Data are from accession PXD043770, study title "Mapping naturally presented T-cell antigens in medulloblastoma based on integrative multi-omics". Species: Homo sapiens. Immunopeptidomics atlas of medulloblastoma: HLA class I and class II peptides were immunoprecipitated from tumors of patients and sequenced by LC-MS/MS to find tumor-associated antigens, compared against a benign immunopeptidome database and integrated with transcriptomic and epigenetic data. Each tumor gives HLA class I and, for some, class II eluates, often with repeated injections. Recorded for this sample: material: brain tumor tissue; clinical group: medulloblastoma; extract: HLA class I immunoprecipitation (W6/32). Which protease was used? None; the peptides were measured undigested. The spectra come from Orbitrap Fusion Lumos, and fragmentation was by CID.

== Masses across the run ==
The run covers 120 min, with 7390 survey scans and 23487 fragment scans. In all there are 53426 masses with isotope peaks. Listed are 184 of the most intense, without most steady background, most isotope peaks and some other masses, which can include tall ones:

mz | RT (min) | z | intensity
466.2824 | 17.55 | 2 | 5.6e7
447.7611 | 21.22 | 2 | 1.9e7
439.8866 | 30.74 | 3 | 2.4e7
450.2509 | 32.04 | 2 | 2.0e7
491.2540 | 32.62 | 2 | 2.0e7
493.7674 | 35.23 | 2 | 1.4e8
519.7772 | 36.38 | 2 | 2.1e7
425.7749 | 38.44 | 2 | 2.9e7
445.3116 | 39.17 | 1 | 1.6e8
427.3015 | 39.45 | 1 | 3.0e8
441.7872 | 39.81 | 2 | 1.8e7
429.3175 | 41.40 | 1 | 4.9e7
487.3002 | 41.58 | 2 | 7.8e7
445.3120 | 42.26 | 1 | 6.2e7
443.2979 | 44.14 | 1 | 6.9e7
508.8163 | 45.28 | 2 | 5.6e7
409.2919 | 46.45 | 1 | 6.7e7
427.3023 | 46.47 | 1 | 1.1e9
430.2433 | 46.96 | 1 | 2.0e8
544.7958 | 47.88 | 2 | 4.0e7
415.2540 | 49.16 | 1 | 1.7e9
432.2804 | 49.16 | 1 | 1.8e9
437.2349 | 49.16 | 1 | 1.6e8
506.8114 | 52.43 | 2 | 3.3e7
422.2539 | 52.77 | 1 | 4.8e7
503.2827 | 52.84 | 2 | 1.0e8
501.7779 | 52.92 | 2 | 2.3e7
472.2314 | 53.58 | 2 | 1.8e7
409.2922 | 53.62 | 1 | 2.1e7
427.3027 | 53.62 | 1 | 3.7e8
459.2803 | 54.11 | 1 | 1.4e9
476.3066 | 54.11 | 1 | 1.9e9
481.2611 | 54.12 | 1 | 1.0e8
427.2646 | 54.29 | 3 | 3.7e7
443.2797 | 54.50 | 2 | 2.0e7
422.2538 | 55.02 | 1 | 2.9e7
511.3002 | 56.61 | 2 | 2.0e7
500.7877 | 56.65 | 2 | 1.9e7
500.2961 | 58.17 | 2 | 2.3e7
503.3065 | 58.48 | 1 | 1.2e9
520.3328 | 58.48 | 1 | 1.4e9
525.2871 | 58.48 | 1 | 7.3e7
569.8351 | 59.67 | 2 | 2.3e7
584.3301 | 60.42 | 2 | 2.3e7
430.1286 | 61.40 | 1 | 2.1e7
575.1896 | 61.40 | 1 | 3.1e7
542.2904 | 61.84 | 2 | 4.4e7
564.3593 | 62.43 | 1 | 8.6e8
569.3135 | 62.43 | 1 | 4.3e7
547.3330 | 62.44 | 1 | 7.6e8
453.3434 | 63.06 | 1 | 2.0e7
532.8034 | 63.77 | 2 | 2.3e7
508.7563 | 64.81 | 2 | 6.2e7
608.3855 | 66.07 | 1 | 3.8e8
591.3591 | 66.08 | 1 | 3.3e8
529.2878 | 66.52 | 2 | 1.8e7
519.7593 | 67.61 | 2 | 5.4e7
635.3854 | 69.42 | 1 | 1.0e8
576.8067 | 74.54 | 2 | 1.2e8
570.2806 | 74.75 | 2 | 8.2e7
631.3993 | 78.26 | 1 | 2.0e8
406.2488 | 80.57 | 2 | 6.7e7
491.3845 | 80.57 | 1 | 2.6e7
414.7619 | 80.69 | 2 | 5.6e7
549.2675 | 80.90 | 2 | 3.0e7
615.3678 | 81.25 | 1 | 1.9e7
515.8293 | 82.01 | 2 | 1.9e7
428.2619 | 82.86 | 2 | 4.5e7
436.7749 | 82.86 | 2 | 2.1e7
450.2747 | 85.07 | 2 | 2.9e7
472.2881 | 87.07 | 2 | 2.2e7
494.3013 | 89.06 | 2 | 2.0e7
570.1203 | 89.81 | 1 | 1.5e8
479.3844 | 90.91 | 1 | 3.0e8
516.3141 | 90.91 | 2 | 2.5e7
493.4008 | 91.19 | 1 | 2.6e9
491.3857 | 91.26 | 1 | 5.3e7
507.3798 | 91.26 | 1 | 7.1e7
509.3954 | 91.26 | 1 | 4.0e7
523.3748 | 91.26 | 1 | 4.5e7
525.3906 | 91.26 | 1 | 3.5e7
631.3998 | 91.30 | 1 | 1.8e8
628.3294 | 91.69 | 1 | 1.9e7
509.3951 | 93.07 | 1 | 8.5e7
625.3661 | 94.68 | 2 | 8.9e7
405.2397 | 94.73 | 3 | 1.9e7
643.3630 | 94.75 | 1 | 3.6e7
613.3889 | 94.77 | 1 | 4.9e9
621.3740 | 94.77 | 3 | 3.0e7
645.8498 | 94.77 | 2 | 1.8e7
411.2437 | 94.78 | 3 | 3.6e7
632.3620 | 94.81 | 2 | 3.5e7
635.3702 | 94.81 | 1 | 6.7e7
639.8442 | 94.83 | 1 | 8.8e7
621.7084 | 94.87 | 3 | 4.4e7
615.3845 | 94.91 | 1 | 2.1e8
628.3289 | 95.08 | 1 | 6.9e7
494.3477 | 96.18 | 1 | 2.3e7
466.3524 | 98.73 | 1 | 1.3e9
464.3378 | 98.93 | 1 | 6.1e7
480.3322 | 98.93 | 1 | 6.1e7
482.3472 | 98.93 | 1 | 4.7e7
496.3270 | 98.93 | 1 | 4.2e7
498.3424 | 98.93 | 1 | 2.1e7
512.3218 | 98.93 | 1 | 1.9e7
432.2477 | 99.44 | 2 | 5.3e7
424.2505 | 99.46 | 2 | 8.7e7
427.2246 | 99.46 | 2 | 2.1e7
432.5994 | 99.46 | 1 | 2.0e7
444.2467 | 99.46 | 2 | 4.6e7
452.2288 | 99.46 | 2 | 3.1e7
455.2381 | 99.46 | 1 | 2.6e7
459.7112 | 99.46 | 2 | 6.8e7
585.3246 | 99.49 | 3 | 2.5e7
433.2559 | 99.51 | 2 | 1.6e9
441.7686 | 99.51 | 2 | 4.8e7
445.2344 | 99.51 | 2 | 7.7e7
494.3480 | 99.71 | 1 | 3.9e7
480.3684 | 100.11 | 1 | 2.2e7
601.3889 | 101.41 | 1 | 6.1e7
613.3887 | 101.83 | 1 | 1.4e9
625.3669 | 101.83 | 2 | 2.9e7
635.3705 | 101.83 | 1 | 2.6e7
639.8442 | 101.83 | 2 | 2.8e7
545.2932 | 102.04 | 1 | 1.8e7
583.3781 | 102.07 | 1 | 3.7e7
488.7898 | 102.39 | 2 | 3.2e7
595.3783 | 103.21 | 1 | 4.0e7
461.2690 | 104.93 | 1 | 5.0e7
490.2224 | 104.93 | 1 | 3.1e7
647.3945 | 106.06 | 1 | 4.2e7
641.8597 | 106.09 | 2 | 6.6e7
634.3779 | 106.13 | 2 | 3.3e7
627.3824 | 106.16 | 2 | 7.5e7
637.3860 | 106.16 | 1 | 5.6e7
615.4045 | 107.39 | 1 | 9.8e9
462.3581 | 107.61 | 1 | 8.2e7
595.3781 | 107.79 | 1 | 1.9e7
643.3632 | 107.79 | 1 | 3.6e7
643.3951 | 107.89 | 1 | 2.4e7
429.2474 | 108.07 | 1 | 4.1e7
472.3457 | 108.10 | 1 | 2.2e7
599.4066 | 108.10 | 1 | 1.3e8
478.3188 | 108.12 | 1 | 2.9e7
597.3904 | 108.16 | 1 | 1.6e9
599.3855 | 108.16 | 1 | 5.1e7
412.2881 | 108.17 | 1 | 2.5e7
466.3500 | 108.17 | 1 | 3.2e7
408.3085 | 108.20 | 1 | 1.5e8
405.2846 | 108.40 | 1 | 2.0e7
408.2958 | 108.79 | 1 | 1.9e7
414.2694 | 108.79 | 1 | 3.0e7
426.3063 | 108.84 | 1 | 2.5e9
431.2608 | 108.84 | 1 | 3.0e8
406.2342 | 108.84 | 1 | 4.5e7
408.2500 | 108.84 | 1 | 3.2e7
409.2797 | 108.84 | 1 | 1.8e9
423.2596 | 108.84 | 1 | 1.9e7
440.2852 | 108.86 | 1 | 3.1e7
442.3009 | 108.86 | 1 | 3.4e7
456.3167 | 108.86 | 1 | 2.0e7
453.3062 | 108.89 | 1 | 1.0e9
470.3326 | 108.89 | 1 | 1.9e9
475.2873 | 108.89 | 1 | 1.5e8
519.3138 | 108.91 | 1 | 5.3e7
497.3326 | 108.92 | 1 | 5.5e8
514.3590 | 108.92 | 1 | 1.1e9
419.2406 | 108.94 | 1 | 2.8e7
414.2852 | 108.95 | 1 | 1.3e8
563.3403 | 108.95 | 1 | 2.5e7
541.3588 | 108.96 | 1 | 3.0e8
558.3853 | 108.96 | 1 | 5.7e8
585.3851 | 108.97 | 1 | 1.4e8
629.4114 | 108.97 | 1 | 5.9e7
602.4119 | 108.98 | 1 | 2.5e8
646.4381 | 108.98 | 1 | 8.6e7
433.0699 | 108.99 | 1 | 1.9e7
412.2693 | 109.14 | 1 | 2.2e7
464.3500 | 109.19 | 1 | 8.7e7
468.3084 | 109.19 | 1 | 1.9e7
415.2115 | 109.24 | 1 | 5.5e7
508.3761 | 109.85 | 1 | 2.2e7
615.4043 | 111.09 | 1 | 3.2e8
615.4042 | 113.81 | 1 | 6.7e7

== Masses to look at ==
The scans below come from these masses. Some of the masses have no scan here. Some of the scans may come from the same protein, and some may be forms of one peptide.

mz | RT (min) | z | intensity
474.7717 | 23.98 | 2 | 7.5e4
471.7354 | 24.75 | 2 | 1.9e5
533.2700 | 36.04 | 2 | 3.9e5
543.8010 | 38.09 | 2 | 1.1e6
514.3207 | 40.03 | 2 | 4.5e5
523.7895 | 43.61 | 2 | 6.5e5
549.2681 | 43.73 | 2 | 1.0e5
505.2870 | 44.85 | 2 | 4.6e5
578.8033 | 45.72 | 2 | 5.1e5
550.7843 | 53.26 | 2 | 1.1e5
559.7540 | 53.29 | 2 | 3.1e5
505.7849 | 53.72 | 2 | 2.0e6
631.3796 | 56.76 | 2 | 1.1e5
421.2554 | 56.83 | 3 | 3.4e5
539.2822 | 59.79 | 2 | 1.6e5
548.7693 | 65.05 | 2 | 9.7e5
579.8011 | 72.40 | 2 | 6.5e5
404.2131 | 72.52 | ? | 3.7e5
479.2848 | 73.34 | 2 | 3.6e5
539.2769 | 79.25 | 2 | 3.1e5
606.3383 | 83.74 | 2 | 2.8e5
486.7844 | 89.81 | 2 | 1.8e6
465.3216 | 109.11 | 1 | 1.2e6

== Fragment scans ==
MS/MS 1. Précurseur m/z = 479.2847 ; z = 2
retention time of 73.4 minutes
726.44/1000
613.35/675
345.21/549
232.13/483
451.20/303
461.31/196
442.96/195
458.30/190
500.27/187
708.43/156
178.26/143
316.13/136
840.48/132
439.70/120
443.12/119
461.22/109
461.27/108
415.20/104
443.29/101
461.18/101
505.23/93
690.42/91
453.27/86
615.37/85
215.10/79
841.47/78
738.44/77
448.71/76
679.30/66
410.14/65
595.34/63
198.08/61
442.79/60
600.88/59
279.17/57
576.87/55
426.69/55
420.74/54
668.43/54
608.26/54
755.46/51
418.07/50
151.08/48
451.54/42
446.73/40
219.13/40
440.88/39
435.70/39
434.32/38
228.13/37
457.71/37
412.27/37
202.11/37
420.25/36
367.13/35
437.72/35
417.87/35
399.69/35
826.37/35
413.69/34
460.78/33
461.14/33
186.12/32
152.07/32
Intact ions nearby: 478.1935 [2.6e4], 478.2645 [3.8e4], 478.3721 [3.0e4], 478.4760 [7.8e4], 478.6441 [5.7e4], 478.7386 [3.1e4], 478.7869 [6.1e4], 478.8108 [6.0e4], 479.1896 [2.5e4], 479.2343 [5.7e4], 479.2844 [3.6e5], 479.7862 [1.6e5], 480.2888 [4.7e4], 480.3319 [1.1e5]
Interpreted peaks: 232.13 = y(2) +NV, 345.21 = y(3) +I, 458.30 = y(4) +L, 668.43 = y(6) +PI, 755.46 = y(7) +S, 500.27 = b(5), 613.35 = b(6) +L, 726.44 = b(7) +I, 840.48 = b(8) +N, 215.10 = y(2)-NH3, 738.44 = y(7)-NH3, 595.34 = b(6)-H2O, 708.43 = b(7)-H2O, 228.13 = int IN
Candidate peptides:
1. TTSPILINV	99%
From: Rho family-interacting cell polarization regulator 1 (RIPOR1, Q6ZS17)

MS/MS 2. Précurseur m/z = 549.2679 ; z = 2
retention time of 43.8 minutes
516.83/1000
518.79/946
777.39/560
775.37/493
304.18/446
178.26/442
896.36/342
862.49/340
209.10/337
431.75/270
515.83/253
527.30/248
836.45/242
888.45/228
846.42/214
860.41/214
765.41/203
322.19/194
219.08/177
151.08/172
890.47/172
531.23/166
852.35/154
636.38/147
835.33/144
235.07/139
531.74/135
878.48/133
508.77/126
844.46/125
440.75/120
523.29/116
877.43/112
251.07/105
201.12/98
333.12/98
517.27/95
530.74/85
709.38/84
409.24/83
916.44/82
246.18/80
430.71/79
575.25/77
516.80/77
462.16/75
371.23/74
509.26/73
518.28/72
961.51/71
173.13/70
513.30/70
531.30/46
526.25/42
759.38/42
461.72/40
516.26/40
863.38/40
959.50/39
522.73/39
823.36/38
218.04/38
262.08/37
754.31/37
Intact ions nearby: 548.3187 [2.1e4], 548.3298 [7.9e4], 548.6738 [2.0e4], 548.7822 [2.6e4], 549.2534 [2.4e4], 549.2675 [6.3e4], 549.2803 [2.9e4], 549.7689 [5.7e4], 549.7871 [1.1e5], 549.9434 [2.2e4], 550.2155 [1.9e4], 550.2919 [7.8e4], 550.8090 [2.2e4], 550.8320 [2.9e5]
Interpreted peaks: 246.18 = y(2) +KV, 409.24 = y(3) +Y, 523.29 = y(4) +N, 636.38 = y(5) +L, 765.41 = y(6) +E, 836.45 = y(7) +A, 262.08 = b(2) +M[Oxidation]N, 333.12 = b(3) +A, 462.16 = b(4) +E, 575.25 = b(5) +L, 852.35 = b(7) +NY, 835.33 = b(7)-NH3, 517.27 = p-CH4SO(2+)
Candidate peptides:
1. M[Oxidation]NAELNYKV	90%
From: Glycolipid transfer protein (GLTP, Q9NZD2)

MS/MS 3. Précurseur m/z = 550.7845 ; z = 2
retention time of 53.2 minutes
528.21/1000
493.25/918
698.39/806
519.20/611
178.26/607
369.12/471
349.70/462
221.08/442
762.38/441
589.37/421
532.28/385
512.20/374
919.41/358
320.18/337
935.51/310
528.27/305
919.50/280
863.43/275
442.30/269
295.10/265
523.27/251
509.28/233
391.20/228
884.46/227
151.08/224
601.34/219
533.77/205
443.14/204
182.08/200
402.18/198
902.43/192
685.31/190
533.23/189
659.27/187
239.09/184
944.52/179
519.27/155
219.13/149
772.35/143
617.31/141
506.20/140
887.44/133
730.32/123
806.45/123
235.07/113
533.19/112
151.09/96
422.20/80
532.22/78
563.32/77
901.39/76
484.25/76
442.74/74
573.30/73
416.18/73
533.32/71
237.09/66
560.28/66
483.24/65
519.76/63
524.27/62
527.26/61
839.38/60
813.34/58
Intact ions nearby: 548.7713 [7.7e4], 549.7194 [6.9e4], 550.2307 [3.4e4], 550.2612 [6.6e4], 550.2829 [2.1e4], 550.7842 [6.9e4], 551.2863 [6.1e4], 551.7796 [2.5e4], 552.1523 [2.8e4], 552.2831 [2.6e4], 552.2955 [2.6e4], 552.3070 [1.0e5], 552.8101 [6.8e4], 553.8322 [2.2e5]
Interpreted peaks: 182.08 = y(1) +Y, 512.20 = y(4) +TDN, 659.27 = y(5) +F, 772.35 = y(6) +L, 442.30 = b(4), 589.37 = b(5) +F
Candidate peptides:
1. KTVLFTDNY	90%
From: Outer kinetochore KNL1 complex subunit KNL1 (KNL1, Q8NG31)

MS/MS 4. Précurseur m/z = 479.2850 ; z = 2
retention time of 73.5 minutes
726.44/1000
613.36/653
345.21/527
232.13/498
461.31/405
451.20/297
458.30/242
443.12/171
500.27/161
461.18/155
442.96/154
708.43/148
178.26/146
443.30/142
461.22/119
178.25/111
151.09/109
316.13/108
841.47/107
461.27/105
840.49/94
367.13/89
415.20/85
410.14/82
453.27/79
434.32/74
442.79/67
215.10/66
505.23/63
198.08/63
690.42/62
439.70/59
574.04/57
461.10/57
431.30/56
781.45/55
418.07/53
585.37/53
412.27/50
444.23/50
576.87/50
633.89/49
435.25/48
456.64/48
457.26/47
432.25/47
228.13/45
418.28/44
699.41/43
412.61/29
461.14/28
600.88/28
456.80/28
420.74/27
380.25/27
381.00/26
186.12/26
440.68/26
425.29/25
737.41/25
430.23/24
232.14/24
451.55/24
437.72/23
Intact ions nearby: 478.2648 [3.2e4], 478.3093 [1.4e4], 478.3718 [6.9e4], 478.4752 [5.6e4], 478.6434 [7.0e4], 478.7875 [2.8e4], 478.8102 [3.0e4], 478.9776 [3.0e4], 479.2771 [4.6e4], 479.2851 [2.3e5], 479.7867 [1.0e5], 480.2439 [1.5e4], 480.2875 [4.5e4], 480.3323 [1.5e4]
The same precursor as scan 1 and at about the same time. The peaks in common include scan 1's b(5), b(6), b(7), b(8), y(2), y(3) and y(4).
Interpreted peaks: 232.13 = y(2) +NV, 345.21 = y(3) +I, 458.30 = y(4) +L, 500.27 = b(5), 613.36 = b(6) +L, 726.44 = b(7) +I, 840.49 = b(8) +N, 215.10 = y(2)-NH3, 708.43 = b(7)-H2O, 228.13 = int IN
Candidate peptides:
1. TTSPILINV	99%
From: Rho family-interacting cell polarization regulator 1 (RIPOR1, Q6ZS17)

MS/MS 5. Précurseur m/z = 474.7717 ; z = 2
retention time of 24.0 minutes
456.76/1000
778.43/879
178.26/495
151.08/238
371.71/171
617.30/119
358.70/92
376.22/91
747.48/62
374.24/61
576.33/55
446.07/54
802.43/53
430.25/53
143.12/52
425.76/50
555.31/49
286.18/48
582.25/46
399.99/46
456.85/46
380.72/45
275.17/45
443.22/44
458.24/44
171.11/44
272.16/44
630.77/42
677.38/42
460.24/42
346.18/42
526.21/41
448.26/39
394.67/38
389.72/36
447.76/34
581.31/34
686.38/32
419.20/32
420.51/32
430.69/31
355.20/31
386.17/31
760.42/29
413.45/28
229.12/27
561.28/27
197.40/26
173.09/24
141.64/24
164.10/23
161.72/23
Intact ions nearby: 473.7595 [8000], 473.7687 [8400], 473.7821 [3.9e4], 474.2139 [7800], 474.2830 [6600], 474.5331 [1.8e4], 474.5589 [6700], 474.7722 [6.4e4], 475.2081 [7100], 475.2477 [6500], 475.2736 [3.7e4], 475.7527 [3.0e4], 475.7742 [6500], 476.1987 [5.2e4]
Interpreted peaks: 275.17 = y(3) +GAK, 376.22 = y(4) +T, 576.33 = y(6) +TV, 677.38 = y(7) +T, 778.43 = y(8) +T, 389.72 = y(8)(2+), 171.11 = b(2) +AV, 272.16 = b(3) +T, 802.43 = b(9), 760.42 = y(8)-H2O, 380.72 = y(8)-H2O(2+), 430.25 = y(9)-H2O(2+), 355.20 = b(4)-H2O, 555.31 = b(6)-H2O, 143.12 = a(2)
Candidate peptides:
1. AVTTTVTGAK	99%
From: Perilipin-2 (PLIN2, Q99541)

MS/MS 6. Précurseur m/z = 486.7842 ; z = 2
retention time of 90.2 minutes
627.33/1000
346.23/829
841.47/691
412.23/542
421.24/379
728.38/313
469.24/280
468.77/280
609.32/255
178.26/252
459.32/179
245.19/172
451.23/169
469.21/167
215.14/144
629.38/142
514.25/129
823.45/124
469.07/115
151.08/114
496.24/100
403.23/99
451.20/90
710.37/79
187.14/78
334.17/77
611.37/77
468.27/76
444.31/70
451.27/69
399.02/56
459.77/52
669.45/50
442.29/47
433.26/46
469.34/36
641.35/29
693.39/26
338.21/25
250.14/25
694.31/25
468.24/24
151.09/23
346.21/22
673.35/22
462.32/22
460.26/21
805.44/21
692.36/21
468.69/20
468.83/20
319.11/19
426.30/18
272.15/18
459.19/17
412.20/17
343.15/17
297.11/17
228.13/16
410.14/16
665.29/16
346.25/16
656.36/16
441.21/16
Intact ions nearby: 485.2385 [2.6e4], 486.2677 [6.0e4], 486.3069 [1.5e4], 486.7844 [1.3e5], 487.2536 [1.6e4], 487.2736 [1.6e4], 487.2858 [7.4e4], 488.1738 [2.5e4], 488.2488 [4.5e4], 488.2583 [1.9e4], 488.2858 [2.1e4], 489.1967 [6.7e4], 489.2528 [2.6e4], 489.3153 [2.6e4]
Interpreted peaks: 245.19 = y(2) +LL, 346.23 = y(3) +T, 459.32 = y(4) +L, 669.45 = y(6) +PI, 514.25 = b(5), 627.33 = b(6) +L, 728.38 = b(7) +T, 841.47 = b(8) +L, 496.24 = b(5)-H2O, 609.32 = b(6)-H2O, 710.37 = b(7)-H2O, 823.45 = b(8)-H2O, 187.14 = int LT-CO, 215.14 = int LT
Candidate peptides:
1. ESSPILTLL	99%
From: Selenoprotein N (SELENON, Q9NZV5)

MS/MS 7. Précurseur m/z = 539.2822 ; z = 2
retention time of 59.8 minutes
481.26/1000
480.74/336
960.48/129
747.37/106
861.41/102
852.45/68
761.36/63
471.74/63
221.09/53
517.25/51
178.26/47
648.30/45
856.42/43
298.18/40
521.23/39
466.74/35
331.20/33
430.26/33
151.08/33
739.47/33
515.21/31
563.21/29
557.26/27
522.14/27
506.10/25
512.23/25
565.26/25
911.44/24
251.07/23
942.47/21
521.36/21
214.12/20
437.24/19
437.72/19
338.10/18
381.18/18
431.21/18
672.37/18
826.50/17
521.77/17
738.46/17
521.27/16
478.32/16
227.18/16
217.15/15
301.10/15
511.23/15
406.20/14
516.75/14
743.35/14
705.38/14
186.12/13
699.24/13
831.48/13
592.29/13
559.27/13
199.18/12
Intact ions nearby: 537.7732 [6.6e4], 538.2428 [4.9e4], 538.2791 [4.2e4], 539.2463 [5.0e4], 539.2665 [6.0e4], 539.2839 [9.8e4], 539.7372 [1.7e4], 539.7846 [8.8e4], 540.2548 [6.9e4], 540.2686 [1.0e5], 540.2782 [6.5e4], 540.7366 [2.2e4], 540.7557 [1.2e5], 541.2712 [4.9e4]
Interpreted peaks: 217.15 = y(2) +VV, 331.20 = y(3) +N, 430.26 = y(4) +V, 672.37 = y(6) +NQ, 406.20 = b(3) +EIY, 648.30 = b(5) +NQ, 747.37 = b(6) +V, 861.41 = b(7) +N, 960.48 = b(8) +V, 942.47 = b(8)-H2O
Candidate peptides:
1. EIYNQVNVV	99%
From: CYFIP-related Rac1 interactor B (CYRIB, Q9NUQ9)

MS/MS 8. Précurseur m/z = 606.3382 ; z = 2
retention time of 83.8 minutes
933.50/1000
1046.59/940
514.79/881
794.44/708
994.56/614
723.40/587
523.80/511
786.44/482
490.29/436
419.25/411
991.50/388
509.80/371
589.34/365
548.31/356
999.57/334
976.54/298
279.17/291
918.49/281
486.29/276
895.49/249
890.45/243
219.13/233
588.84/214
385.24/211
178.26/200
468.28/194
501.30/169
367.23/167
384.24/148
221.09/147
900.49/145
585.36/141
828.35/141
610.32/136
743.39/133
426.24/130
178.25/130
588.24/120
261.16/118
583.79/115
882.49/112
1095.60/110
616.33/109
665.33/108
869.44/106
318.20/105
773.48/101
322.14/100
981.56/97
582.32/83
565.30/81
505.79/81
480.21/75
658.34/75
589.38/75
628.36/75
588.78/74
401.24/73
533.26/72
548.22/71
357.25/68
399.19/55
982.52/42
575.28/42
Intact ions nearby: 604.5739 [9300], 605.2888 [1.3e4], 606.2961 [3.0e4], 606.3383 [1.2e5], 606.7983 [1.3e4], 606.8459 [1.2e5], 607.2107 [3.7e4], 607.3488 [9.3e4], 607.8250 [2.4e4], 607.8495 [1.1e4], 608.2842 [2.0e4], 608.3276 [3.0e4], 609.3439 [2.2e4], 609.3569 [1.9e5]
Interpreted peaks: 279.17 = y(2) +LF, 426.24 = y(3) +F, 869.44 = y(8), 982.52 = y(9) +L, 501.30 = b(5), 616.33 = b(6) +D, 786.44 = b(8) +GL, 933.50 = b(9) +F, 1046.59 = b(10) +L, 523.80 = b(10)(2+), 261.16 = y(2)-H2O, 514.79 = b(10)-H2O(2+)
Candidate peptides:
1. KTLGTDGLFLF	99%
From: Selenoprotein N (SELENON, Q9NZV5)
Probably mixed in: NVPEGLLATVTV, 2+, precursor 606.85. Ions: 219.13 = y(2), 318.20 = y(3), 419.25 = y(4), 490.29 = y(5), 610.32 = b(6), 723.40 = b(7), 773.48 = y(8), 794.44 = b(8), 895.49 = b(9), 994.56 = b(10), 999.57 = y(10), 1095.60 = b(11)

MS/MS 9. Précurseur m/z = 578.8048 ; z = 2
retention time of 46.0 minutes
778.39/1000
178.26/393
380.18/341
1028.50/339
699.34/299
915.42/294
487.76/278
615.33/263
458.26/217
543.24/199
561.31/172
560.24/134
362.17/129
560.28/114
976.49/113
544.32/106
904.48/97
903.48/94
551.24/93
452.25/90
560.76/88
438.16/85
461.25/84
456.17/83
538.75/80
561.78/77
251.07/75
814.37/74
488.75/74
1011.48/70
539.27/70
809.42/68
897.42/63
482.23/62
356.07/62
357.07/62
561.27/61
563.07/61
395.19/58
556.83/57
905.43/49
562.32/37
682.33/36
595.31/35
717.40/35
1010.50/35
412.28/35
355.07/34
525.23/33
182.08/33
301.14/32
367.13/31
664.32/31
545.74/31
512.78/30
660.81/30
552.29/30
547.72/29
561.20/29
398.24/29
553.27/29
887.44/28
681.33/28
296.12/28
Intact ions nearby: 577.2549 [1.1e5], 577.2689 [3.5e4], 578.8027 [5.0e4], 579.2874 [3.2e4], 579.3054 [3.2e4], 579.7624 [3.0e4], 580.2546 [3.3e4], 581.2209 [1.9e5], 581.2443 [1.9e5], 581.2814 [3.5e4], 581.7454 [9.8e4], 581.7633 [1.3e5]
Interpreted peaks: 699.34 = y(6), 814.37 = y(7) +D, 915.42 = y(8) +T, 1028.50 = y(9) +L, 458.26 = b(4), 809.42 = b(7) +FGF, 1010.50 = b(9) +SN, 681.33 = y(6)-H2O, 1011.48 = y(9)-NH3
Candidate peptides:
1. KLTDFGFSNK	99%
From: SNF-related serine/threonine-protein kinase (SNRK, Q9NRH2)

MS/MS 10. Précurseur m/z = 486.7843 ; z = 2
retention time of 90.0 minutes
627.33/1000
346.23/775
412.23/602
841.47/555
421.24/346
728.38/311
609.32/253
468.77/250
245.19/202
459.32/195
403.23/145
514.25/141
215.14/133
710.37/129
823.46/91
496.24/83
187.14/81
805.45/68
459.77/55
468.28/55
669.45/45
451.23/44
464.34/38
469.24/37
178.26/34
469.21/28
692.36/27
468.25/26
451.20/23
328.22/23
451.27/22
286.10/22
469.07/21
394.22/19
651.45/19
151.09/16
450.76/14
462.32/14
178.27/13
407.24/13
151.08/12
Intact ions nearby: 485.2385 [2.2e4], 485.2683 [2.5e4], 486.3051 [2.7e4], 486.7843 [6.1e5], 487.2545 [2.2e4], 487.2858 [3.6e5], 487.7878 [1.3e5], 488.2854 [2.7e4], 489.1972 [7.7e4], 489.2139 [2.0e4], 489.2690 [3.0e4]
The same precursor as scan 6 and at about the same time. Recurring here: that scan's b(5), b(6), b(7), b(8), y(2), y(3), y(4) and y(6).
Interpreted peaks: 245.19 = y(2) +LL, 346.23 = y(3) +T, 459.32 = y(4) +L, 669.45 = y(6) +PI, 514.25 = b(5), 627.33 = b(6) +L, 728.38 = b(7) +T, 841.47 = b(8) +L, 328.22 = y(3)-H2O, 651.45 = y(6)-H2O, 286.10 = b(3)-H2O, 496.24 = b(5)-H2O, 609.32 = b(6)-H2O, 710.37 = b(7)-H2O, 823.46 = b(8)-H2O, 187.14 = int LT-CO, 215.14 = int LT
Candidate peptides:
1. ESSPILTLL	99%
From: Selenoprotein N (SELENON, Q9NZV5)

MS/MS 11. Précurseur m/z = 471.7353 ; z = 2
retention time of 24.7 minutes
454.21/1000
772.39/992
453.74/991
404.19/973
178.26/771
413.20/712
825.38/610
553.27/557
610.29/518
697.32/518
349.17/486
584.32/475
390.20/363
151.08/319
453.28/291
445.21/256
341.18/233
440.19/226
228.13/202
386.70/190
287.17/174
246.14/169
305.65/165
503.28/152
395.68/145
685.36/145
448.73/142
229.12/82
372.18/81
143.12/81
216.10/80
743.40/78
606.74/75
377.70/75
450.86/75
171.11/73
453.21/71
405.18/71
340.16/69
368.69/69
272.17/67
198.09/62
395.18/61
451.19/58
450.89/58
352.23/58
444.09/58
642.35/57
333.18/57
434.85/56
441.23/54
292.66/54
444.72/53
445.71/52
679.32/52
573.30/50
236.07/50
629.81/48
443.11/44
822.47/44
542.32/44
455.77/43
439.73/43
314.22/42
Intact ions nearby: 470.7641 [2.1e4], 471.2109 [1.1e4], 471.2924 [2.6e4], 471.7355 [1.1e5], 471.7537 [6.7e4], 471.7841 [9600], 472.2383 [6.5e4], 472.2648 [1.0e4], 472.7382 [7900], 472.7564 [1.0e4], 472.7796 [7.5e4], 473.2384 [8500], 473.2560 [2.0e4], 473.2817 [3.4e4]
Interpreted peaks: 246.14 = y(2) +QV, 333.18 = y(3) +S, 390.20 = y(4) +G, 503.28 = y(5) +L, 440.19 = b(4), 553.27 = b(5) +L, 610.29 = b(6) +G, 305.65 = b(6)(2+), 697.32 = b(7) +S, 349.17 = b(7)(2+), 825.38 = b(8) +Q, 413.20 = b(8)(2+), 228.13 = y(2)-H2O, 229.12 = y(2)-NH3, 372.18 = y(4)-H2O, 679.32 = b(7)-H2O, 340.16 = b(7)-H2O(2+), 404.19 = b(8)-H2O(2+), 143.12 = int LG-CO, 171.11 = int LG, 198.09 = int SQ-H2O, 216.10 = int SQ
Candidate peptides:
1. HTSNLGSQV	98%
From: Outer kinetochore KNL1 complex subunit KNL1 (KNL1, Q8NG31)

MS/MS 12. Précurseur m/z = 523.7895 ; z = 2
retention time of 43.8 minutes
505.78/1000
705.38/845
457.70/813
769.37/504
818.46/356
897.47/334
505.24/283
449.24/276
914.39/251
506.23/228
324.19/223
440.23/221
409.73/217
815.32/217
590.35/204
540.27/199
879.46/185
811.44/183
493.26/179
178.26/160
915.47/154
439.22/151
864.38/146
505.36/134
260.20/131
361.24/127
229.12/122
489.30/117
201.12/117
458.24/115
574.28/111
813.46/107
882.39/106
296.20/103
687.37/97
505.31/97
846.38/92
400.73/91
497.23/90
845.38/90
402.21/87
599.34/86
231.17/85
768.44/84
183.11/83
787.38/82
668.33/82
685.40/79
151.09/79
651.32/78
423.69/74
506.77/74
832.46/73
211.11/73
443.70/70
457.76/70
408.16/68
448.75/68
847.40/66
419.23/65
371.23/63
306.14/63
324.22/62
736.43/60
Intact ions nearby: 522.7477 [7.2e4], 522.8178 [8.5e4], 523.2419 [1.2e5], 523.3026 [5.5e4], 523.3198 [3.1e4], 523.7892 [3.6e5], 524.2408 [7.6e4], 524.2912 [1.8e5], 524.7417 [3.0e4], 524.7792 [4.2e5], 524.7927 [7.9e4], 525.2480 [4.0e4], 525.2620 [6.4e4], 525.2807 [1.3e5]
Interpreted peaks: 260.20 = y(2) +KL, 361.24 = y(3) +T, 489.30 = y(4) +Q, 590.35 = y(5) +T, 705.38 = y(6) +D, 818.46 = y(7) +I, 409.73 = y(7)(2+), 229.12 = b(2) +EV, 787.38 = b(7), 915.47 = b(8) +K, 458.24 = b(8)(2+), 687.37 = y(6)-H2O, 400.73 = y(7)-H2O(2+), 211.11 = b(2)-H2O, 324.19 = b(3)-H2O, 439.22 = b(4)-H2O, 540.27 = b(5)-H2O, 668.33 = b(6)-H2O, 769.37 = b(7)-H2O, 897.47 = b(8)-H2O, 449.24 = b(8)-H2O(2+), 201.12 = a(2)
Candidate peptides:
1. EVIDTQTKL	99%
From: SNF-related serine/threonine-protein kinase (SNRK, Q9NRH2)

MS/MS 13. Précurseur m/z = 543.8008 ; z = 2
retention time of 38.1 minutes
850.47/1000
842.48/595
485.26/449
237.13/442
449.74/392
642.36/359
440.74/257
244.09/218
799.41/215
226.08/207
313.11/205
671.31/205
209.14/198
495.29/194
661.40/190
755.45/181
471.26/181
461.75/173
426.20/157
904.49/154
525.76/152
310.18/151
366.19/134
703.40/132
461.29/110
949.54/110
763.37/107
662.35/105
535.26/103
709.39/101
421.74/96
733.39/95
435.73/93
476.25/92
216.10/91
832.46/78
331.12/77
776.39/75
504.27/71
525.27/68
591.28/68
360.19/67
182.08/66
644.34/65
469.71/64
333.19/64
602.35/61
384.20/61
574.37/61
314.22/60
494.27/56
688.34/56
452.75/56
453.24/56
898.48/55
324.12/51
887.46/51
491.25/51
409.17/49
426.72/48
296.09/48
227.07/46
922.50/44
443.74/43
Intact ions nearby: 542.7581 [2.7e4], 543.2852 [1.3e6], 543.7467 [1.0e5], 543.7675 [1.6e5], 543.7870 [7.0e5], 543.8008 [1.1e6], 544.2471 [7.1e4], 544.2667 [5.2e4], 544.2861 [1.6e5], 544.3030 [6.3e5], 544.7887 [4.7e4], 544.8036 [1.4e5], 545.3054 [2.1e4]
Interpreted peaks: 602.35 = y(6), 703.40 = y(7) +T, 850.47 = y(8) +F, 949.54 = y(9) +V, 237.13 = b(2) +HV, 384.20 = b(3) +F, 671.31 = b(6) +TGE, 799.41 = b(7) +K, 898.48 = b(8) +V, 449.74 = b(8)(2+), 832.46 = y(8)-H2O, 366.19 = b(3)-H2O, 440.74 = b(8)-H2O(2+), 476.25 = b(9)-H2O(2+), 209.14 = a(2)
Candidate peptides:
1. HVFTGEKVAV	99%
From: SNF-related serine/threonine-protein kinase (SNRK, Q9NRH2)
Probably mixed in: NESLFGKKY, 2+, precursor 543.28. Ions: 182.08 = y(1), 244.09 = b(2), 310.18 = y(2), 331.12 = b(3), 495.29 = y(4), 591.28 = b(5), 642.36 = y(5), 755.45 = y(6), 776.39 = b(7), 842.48 = y(7), 904.49 = b(8)

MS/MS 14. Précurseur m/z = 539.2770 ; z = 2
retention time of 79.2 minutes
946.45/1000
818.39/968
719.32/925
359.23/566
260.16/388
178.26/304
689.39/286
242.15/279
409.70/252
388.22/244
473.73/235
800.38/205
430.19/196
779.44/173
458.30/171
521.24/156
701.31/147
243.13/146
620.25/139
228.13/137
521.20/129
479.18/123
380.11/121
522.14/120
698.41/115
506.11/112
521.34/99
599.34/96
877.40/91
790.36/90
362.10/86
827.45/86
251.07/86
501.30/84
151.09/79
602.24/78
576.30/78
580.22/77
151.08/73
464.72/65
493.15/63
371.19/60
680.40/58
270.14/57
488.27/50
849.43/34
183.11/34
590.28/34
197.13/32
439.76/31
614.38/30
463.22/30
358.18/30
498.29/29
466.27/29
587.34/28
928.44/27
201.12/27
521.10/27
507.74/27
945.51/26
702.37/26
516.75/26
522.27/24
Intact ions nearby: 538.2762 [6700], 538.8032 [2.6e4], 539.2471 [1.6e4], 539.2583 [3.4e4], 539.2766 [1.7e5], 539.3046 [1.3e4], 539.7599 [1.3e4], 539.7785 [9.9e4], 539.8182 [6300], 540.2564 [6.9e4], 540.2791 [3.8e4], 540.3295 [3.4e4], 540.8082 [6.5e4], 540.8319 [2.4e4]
Interpreted peaks: 260.16 = y(2) +QI, 359.23 = y(3) +V, 458.30 = y(4) +V, 587.34 = y(5) +E, 849.43 = y(7) +FD, 620.25 = b(5), 719.32 = b(6) +V, 818.39 = b(7) +V, 946.45 = b(8) +Q, 242.15 = y(2)-H2O, 243.13 = y(2)-NH3, 358.18 = b(3)-H2O, 602.24 = b(5)-H2O, 701.31 = b(6)-H2O, 800.38 = b(7)-H2O, 928.44 = b(8)-H2O, 201.12 = a(2), 228.13 = int VQ
Candidate peptides:
1. EVFDEVVQI	99%
From: UMP-CMP kinase (CMPK1, P30085)

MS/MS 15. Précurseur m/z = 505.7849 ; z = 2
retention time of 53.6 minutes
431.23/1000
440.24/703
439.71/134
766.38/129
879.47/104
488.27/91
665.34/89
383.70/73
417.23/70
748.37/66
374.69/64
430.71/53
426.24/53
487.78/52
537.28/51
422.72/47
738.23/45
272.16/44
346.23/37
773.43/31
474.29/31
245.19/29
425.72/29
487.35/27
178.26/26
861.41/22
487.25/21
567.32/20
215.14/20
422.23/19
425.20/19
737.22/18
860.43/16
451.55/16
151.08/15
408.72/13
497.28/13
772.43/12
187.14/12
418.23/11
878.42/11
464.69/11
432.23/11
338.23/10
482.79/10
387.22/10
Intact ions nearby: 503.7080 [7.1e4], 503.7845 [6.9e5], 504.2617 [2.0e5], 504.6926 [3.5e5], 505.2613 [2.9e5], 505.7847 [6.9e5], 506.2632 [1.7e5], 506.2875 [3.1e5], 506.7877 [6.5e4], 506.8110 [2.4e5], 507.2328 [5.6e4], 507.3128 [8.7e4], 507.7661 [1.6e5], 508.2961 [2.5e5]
Interpreted peaks: 245.19 = y(2) +LI, 346.23 = y(3) +T, 474.29 = y(4) +Q, 537.28 = b(5), 665.34 = b(6) +Q, 766.38 = b(7) +T, 383.70 = b(7)(2+), 879.47 = b(8) +L, 440.24 = b(8)(2+), 748.37 = b(7)-H2O, 374.69 = b(7)-H2O(2+), 431.23 = b(8)-H2O(2+), 187.14 = int TL-CO, 215.14 = int TL
Candidate peptides:
1. HTANIQTLI	98%
From: Outer kinetochore KNL1 complex subunit KNL1 (KNL1, Q8NG31)

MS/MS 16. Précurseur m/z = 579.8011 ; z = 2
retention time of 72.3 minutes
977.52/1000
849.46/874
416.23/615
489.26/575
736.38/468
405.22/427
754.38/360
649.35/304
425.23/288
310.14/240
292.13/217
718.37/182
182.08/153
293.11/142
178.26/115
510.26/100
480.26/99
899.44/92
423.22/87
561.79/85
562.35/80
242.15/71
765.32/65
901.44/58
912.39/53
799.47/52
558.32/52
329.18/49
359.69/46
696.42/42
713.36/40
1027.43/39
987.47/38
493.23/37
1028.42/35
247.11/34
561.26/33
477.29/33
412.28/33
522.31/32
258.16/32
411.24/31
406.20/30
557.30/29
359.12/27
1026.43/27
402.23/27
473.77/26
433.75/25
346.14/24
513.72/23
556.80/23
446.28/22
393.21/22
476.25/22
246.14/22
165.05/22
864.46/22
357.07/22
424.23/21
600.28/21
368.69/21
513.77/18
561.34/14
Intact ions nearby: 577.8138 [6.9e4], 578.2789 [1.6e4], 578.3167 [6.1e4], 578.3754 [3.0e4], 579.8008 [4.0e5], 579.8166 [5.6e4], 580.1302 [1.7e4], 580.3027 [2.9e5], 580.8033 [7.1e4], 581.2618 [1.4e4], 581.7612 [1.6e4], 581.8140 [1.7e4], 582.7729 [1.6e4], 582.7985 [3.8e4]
Interpreted peaks: 182.08 = y(1) +Y, 310.14 = y(2) +Q, 423.22 = y(3) +L, 510.26 = y(4) +S, 754.38 = y(6) +PF, 901.44 = y(7) +F, 258.16 = b(2) +RT, 405.22 = b(3) +F, 649.35 = b(5) +PF, 736.38 = b(6) +S, 368.69 = b(6)(2+), 849.46 = b(7) +L, 425.23 = b(7)(2+), 977.52 = b(8) +Q, 489.26 = b(8)(2+), 292.13 = y(2)-H2O, 293.11 = y(2)-NH3, 406.20 = y(3)-NH3, 493.23 = y(4)-NH3, 718.37 = b(6)-H2O, 359.69 = b(6)-H2O(2+), 416.23 = b(7)-H2O(2+), 480.26 = b(8)-H2O(2+), 242.15 = int LQ, 329.18 = int SLQ, 476.25 = int FSLQ
Candidate peptides:
1. RTFPFSLQY	99%
From: Suppressor of cytokine signaling 5 (SOCS5, O75159)

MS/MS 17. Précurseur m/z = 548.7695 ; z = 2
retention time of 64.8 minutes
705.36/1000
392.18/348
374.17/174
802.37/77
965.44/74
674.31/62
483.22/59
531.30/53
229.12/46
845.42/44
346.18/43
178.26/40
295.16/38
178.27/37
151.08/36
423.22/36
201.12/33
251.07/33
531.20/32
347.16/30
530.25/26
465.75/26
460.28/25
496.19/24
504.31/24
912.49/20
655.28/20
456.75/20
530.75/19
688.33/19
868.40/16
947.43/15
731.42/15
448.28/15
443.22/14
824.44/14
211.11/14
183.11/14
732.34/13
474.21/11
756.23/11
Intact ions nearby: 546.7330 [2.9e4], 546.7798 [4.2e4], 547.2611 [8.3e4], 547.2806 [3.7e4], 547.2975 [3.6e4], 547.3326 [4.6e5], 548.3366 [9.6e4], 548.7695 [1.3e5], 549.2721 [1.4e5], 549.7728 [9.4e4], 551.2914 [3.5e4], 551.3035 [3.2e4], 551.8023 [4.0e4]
Interpreted peaks: 295.16 = y(2) +YL, 423.22 = y(3) +Q, 705.36 = y(6) +PGQ, 229.12 = b(2) +EV, 392.18 = b(3) +Y, 674.31 = b(6) +PGQ, 802.37 = b(7) +Q, 965.44 = b(8) +Y, 688.33 = y(6)-NH3, 211.11 = b(2)-H2O, 374.17 = b(3)-H2O, 947.43 = b(8)-H2O, 201.12 = a(2)
Candidate peptides:
1. EVYPGQQYL	99%
From: Zinc finger MIZ domain-containing protein 2 (ZMIZ2, Q8NF64)

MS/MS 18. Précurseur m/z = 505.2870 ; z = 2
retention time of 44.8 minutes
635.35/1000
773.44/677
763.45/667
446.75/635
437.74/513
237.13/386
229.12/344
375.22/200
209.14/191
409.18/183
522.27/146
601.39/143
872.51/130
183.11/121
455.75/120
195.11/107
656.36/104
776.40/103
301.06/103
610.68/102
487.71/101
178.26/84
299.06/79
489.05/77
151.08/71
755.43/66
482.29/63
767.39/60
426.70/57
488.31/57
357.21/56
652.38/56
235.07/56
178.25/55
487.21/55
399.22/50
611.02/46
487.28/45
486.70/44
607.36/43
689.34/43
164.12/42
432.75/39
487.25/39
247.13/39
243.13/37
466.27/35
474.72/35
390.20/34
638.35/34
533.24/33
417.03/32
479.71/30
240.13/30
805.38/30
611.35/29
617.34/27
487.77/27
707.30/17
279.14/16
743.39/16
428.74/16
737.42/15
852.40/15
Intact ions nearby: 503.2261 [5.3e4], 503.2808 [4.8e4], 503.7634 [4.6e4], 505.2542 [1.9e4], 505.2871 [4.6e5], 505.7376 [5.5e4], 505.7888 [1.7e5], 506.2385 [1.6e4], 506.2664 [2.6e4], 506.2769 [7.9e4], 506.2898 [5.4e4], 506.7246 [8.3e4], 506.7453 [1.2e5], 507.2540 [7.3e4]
Interpreted peaks: 247.13 = y(2) +EV, 375.22 = y(3) +K, 488.31 = y(4) +I, 601.39 = y(5) +I, 773.44 = y(7) +GD, 872.51 = y(8) +V, 237.13 = b(2) +HV, 409.18 = b(4) +GD, 522.27 = b(5) +I, 635.35 = b(6) +I, 763.45 = b(7) +K, 446.75 = b(8)(2+) +E, 229.12 = y(2)-H2O, 357.21 = y(3)-H2O, 755.43 = y(7)-H2O, 617.34 = b(6)-H2O, 437.74 = b(8)-H2O(2+), 209.14 = a(2), 607.36 = a(6), 399.22 = int GDII
Candidate peptides:
1. HVGDIIKEV	99%
From: MAGUK p55 subfamily member 2 (MPP2, Q14168) (or a close relative)

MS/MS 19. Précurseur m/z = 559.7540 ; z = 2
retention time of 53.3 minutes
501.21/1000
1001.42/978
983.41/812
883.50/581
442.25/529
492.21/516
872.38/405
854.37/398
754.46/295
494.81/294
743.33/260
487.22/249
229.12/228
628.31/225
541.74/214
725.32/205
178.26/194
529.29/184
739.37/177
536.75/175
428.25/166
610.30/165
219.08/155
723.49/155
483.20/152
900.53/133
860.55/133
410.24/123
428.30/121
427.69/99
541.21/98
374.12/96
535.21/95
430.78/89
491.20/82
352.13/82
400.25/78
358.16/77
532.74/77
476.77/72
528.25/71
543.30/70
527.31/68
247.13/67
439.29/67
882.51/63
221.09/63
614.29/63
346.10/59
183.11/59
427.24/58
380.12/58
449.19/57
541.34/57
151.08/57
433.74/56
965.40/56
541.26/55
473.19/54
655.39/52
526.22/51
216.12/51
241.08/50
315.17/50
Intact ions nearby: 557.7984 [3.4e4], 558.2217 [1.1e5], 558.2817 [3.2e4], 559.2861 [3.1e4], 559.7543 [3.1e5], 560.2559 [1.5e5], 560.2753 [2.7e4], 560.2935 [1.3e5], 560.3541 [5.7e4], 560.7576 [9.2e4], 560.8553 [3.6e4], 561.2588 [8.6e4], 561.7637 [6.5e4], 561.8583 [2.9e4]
Interpreted peaks: 247.13 = y(2) +EV, 491.20 = y(4) +DE, 628.31 = b(5), 743.33 = b(6) +D, 872.38 = b(7) +E, 1001.42 = b(8) +E, 501.21 = b(8)(2+), 229.12 = y(2)-H2O, 358.16 = y(3)-H2O, 473.19 = y(4)-H2O, 610.30 = b(5)-H2O, 725.32 = b(6)-H2O, 854.37 = b(7)-H2O, 427.69 = b(7)-H2O(2+), 983.41 = b(8)-H2O, 492.21 = b(8)-H2O(2+), 374.12 = int DEE
Candidate peptides:
1. ETHFLDEEV	60%
2. HVYEVDEEV	25%
3. none of these	15%
More than one sequence is compatible with the scan.
From: Ferritin light chain (FTL, P02792), if the peptide is right

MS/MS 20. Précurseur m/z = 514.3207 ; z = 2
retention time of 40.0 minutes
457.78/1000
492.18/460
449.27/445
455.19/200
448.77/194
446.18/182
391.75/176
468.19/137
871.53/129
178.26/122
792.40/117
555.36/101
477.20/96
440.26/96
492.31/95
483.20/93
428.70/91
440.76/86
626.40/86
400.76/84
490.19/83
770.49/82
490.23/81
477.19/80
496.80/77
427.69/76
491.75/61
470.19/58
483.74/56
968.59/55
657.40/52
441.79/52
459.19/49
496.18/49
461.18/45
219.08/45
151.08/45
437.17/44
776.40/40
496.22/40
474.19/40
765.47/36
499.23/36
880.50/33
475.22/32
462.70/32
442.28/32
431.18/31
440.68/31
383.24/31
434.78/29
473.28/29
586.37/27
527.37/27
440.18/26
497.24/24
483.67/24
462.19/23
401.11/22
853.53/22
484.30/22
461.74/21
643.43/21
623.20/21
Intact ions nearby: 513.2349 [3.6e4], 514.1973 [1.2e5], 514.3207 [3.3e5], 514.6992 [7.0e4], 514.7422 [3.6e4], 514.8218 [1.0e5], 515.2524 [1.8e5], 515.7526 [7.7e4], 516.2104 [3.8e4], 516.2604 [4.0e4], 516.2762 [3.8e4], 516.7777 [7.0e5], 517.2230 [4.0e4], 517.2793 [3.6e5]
Interpreted peaks: 473.28 = y(4), 586.37 = y(5) +I, 657.40 = y(6) +A, 770.49 = y(7) +L, 871.53 = y(8) +T, 442.28 = b(4), 555.36 = b(5) +I, 626.40 = b(6) +A, 391.75 = b(7)(2+) +R, 448.77 = b(8)(2+) +N, 853.53 = y(8)-H2O, 765.47 = b(7)-NH3, 383.24 = b(7)-NH3(2+), 440.26 = b(8)-NH3(2+), 527.37 = a(5)
Candidate peptides:
1. RTLAIARNL	99%
From: Perilipin-2 (PLIN2, Q99541)

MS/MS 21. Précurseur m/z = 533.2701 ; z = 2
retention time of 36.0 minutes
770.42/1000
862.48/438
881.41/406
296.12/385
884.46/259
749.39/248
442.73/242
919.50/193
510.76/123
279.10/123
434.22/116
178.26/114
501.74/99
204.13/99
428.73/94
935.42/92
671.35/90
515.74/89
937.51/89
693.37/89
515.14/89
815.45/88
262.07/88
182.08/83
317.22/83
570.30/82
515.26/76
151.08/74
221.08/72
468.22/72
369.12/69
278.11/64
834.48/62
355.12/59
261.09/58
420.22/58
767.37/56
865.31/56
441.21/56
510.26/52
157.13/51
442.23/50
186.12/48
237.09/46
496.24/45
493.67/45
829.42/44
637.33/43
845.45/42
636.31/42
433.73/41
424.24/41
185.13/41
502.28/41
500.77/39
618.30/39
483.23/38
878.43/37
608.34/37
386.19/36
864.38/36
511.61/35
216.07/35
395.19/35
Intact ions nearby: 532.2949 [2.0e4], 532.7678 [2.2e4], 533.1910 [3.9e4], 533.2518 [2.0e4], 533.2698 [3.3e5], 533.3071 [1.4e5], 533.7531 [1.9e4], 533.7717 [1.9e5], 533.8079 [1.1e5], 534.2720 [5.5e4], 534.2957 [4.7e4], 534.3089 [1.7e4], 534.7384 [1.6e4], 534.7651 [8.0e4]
Interpreted peaks: 182.08 = y(1) +Y, 296.12 = y(2) +N, 395.19 = y(3) +V, 496.24 = y(4) +T, 767.37 = y(6) +DR, 881.41 = y(7) +N, 441.21 = y(7)(2+), 185.13 = b(2) +AI, 570.30 = b(5) +NDR, 671.35 = b(6) +T, 770.42 = b(7) +V, 884.46 = b(8) +N, 442.73 = b(8)(2+), 278.11 = y(2)-H2O, 279.10 = y(2)-NH3, 864.38 = y(7)-NH3, 433.73 = b(8)-H2O(2+), 434.22 = b(8)-NH3(2+), 157.13 = a(2)
Candidate peptides:
1. AINDRTVNY	99%
From: Puratrophin-1 (PLEKHG4, Q58EX7)
Probably mixed in: RQYTSLLGK, 2+, precursor 533.31. Ions: 204.13 = y(2), 317.22 = y(3), 636.31 = b(5), 749.39 = b(6), 862.48 = b(7), 919.50 = b(8)

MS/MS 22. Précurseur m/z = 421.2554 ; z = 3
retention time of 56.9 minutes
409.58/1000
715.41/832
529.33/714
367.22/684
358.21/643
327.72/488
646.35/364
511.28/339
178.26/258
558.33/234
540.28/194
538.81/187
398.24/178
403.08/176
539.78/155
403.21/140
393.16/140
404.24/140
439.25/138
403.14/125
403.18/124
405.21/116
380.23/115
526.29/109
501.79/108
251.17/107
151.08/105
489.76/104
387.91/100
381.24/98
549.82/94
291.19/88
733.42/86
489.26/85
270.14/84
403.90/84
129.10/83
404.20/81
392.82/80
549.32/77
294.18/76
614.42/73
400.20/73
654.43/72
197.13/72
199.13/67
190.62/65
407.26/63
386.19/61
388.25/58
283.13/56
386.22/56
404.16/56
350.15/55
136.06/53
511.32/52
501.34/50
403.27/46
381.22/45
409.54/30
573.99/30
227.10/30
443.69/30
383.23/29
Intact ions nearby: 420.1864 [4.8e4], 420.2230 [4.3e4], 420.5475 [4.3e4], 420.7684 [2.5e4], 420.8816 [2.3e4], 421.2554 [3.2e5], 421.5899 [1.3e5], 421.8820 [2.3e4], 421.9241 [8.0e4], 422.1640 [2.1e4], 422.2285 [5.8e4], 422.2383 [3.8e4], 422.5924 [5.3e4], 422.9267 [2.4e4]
Interpreted peaks: 294.18 = y(2) +FK, 407.26 = y(3) +L, 733.42 = y(6) +PTQ, 367.22 = y(6)(2+), 529.33 = b(5), 558.33 = b(10)(2+), 129.10 = y(1)-H2O, 715.41 = y(6)-H2O, 358.21 = y(6)-H2O(2+), 501.79 = y(9)-H2O(2+), 398.24 = b(4)-H2O, 511.32 = b(5)-H2O, 549.32 = b(10)-H2O(2+), 501.34 = a(5), 549.82 = b(10)-H2O(2+) M+1
Candidate peptides:
1. KISSLPTQLFK	90%
From: Insulin-like growth factor 1 (IGF1, P05019)

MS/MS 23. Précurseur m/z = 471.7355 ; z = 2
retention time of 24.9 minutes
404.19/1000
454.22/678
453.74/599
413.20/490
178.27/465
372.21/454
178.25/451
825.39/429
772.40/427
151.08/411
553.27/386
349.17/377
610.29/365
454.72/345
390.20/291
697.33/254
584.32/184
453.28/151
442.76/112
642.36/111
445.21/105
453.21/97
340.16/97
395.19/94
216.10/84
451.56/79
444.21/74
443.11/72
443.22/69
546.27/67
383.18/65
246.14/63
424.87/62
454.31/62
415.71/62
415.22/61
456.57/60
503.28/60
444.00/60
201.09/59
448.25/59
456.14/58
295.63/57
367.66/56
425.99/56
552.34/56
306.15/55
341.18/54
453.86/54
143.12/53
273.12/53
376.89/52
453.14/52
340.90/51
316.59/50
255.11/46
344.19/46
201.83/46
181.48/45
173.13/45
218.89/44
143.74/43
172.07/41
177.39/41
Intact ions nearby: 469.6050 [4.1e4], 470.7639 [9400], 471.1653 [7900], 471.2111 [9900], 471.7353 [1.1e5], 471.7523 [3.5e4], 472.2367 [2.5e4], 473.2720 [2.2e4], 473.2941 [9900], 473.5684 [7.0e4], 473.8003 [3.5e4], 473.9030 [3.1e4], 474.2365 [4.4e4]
Same precursor as scan 11 and at about the same time. Shared peaks include scan 11's b(6), b(7), b(7)(2+), b(8), b(8)(2+), y(2), y(4) and y(5).
Interpreted peaks: 246.14 = y(2) +QV, 390.20 = y(4) +GS, 503.28 = y(5) +L, 553.27 = b(5), 610.29 = b(6) +G, 697.33 = b(7) +S, 349.17 = b(7)(2+), 825.39 = b(8) +Q, 413.20 = b(8)(2+), 340.16 = b(7)-H2O(2+), 404.19 = b(8)-H2O(2+), 255.11 = int GSQ-H2O, 273.12 = int GSQ
Candidate peptides:
1. HTSNLGSQV	95%
From: Outer kinetochore KNL1 complex subunit KNL1 (KNL1, Q8NG31)

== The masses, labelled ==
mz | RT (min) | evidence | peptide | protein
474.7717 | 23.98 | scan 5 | AVTTTVTGAK | PLIN2
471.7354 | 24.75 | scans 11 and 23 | HTSNLGSQV | KNL1
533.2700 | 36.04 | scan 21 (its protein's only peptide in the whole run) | AINDRTVNY | PLEKHG4 (rests on one peptide)
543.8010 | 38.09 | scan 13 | HVFTGEKVAV | SNRK
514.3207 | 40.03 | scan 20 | RTLAIARNL | PLIN2
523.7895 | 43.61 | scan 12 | EVIDTQTKL | SNRK
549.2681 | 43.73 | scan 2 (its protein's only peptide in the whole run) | M[Oxidation]NAELNYKV | GLTP (rests on one peptide)
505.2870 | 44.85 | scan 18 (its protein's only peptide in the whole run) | HVGDIIKEV | MPP2 (or a close relative) (rests on one peptide)
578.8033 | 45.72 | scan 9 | KLTDFGFSNK | SNRK
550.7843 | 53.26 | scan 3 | KTVLFTDNY | KNL1
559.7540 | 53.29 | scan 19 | ETHFLDEEV (uncertain) | FTL, if the peptide is right
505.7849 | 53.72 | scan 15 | HTANIQTLI | KNL1
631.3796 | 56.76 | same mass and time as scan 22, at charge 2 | KISSLPTQLFK | IGF1
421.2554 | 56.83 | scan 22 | KISSLPTQLFK | IGF1
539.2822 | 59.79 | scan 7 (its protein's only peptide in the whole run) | EIYNQVNVV | CYRIB (rests on one peptide)
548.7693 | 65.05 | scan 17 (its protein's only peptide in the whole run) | EVYPGQQYL | ZMIZ2 (rests on one peptide)
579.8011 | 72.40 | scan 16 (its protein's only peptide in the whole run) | RTFPFSLQY | SOCS5 (rests on one peptide)
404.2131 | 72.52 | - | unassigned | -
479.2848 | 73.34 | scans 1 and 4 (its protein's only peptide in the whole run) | TTSPILINV | RIPOR1 (rests on one peptide)
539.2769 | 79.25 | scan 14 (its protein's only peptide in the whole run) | EVFDEVVQI | CMPK1 (rests on one peptide)
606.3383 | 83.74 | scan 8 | KTLGTDGLFLF | SELENON
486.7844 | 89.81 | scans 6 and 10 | ESSPILTLL | SELENON
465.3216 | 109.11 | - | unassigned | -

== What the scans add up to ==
- Scans 3, 11, 15 and 23: 3 peptides of Outer kinetochore KNL1 complex subunit KNL1 (KNL1, Q8NG31). These scans cover residues 313-321, 604-612 and 1179-1187 of its 2342 residues.
- Scans 5 and 20: 2 peptides of Perilipin-2 (PLIN2, Q99541). These scans cover residues 118-127 and 309-317 of its 437 residues.
- Scans 6, 8 and 10: 2 peptides of Selenoprotein N (SELENON, Q9NZV5). These scans cover residues 66-76 and 474-482 of its 590 residues.
- Scans 9, 12 and 13: 3 peptides of SNF-related serine/threonine-protein kinase (SNRK, Q9NRH2). These scans cover residues 35-44, 80-88 and 155-164 of its 765 residues.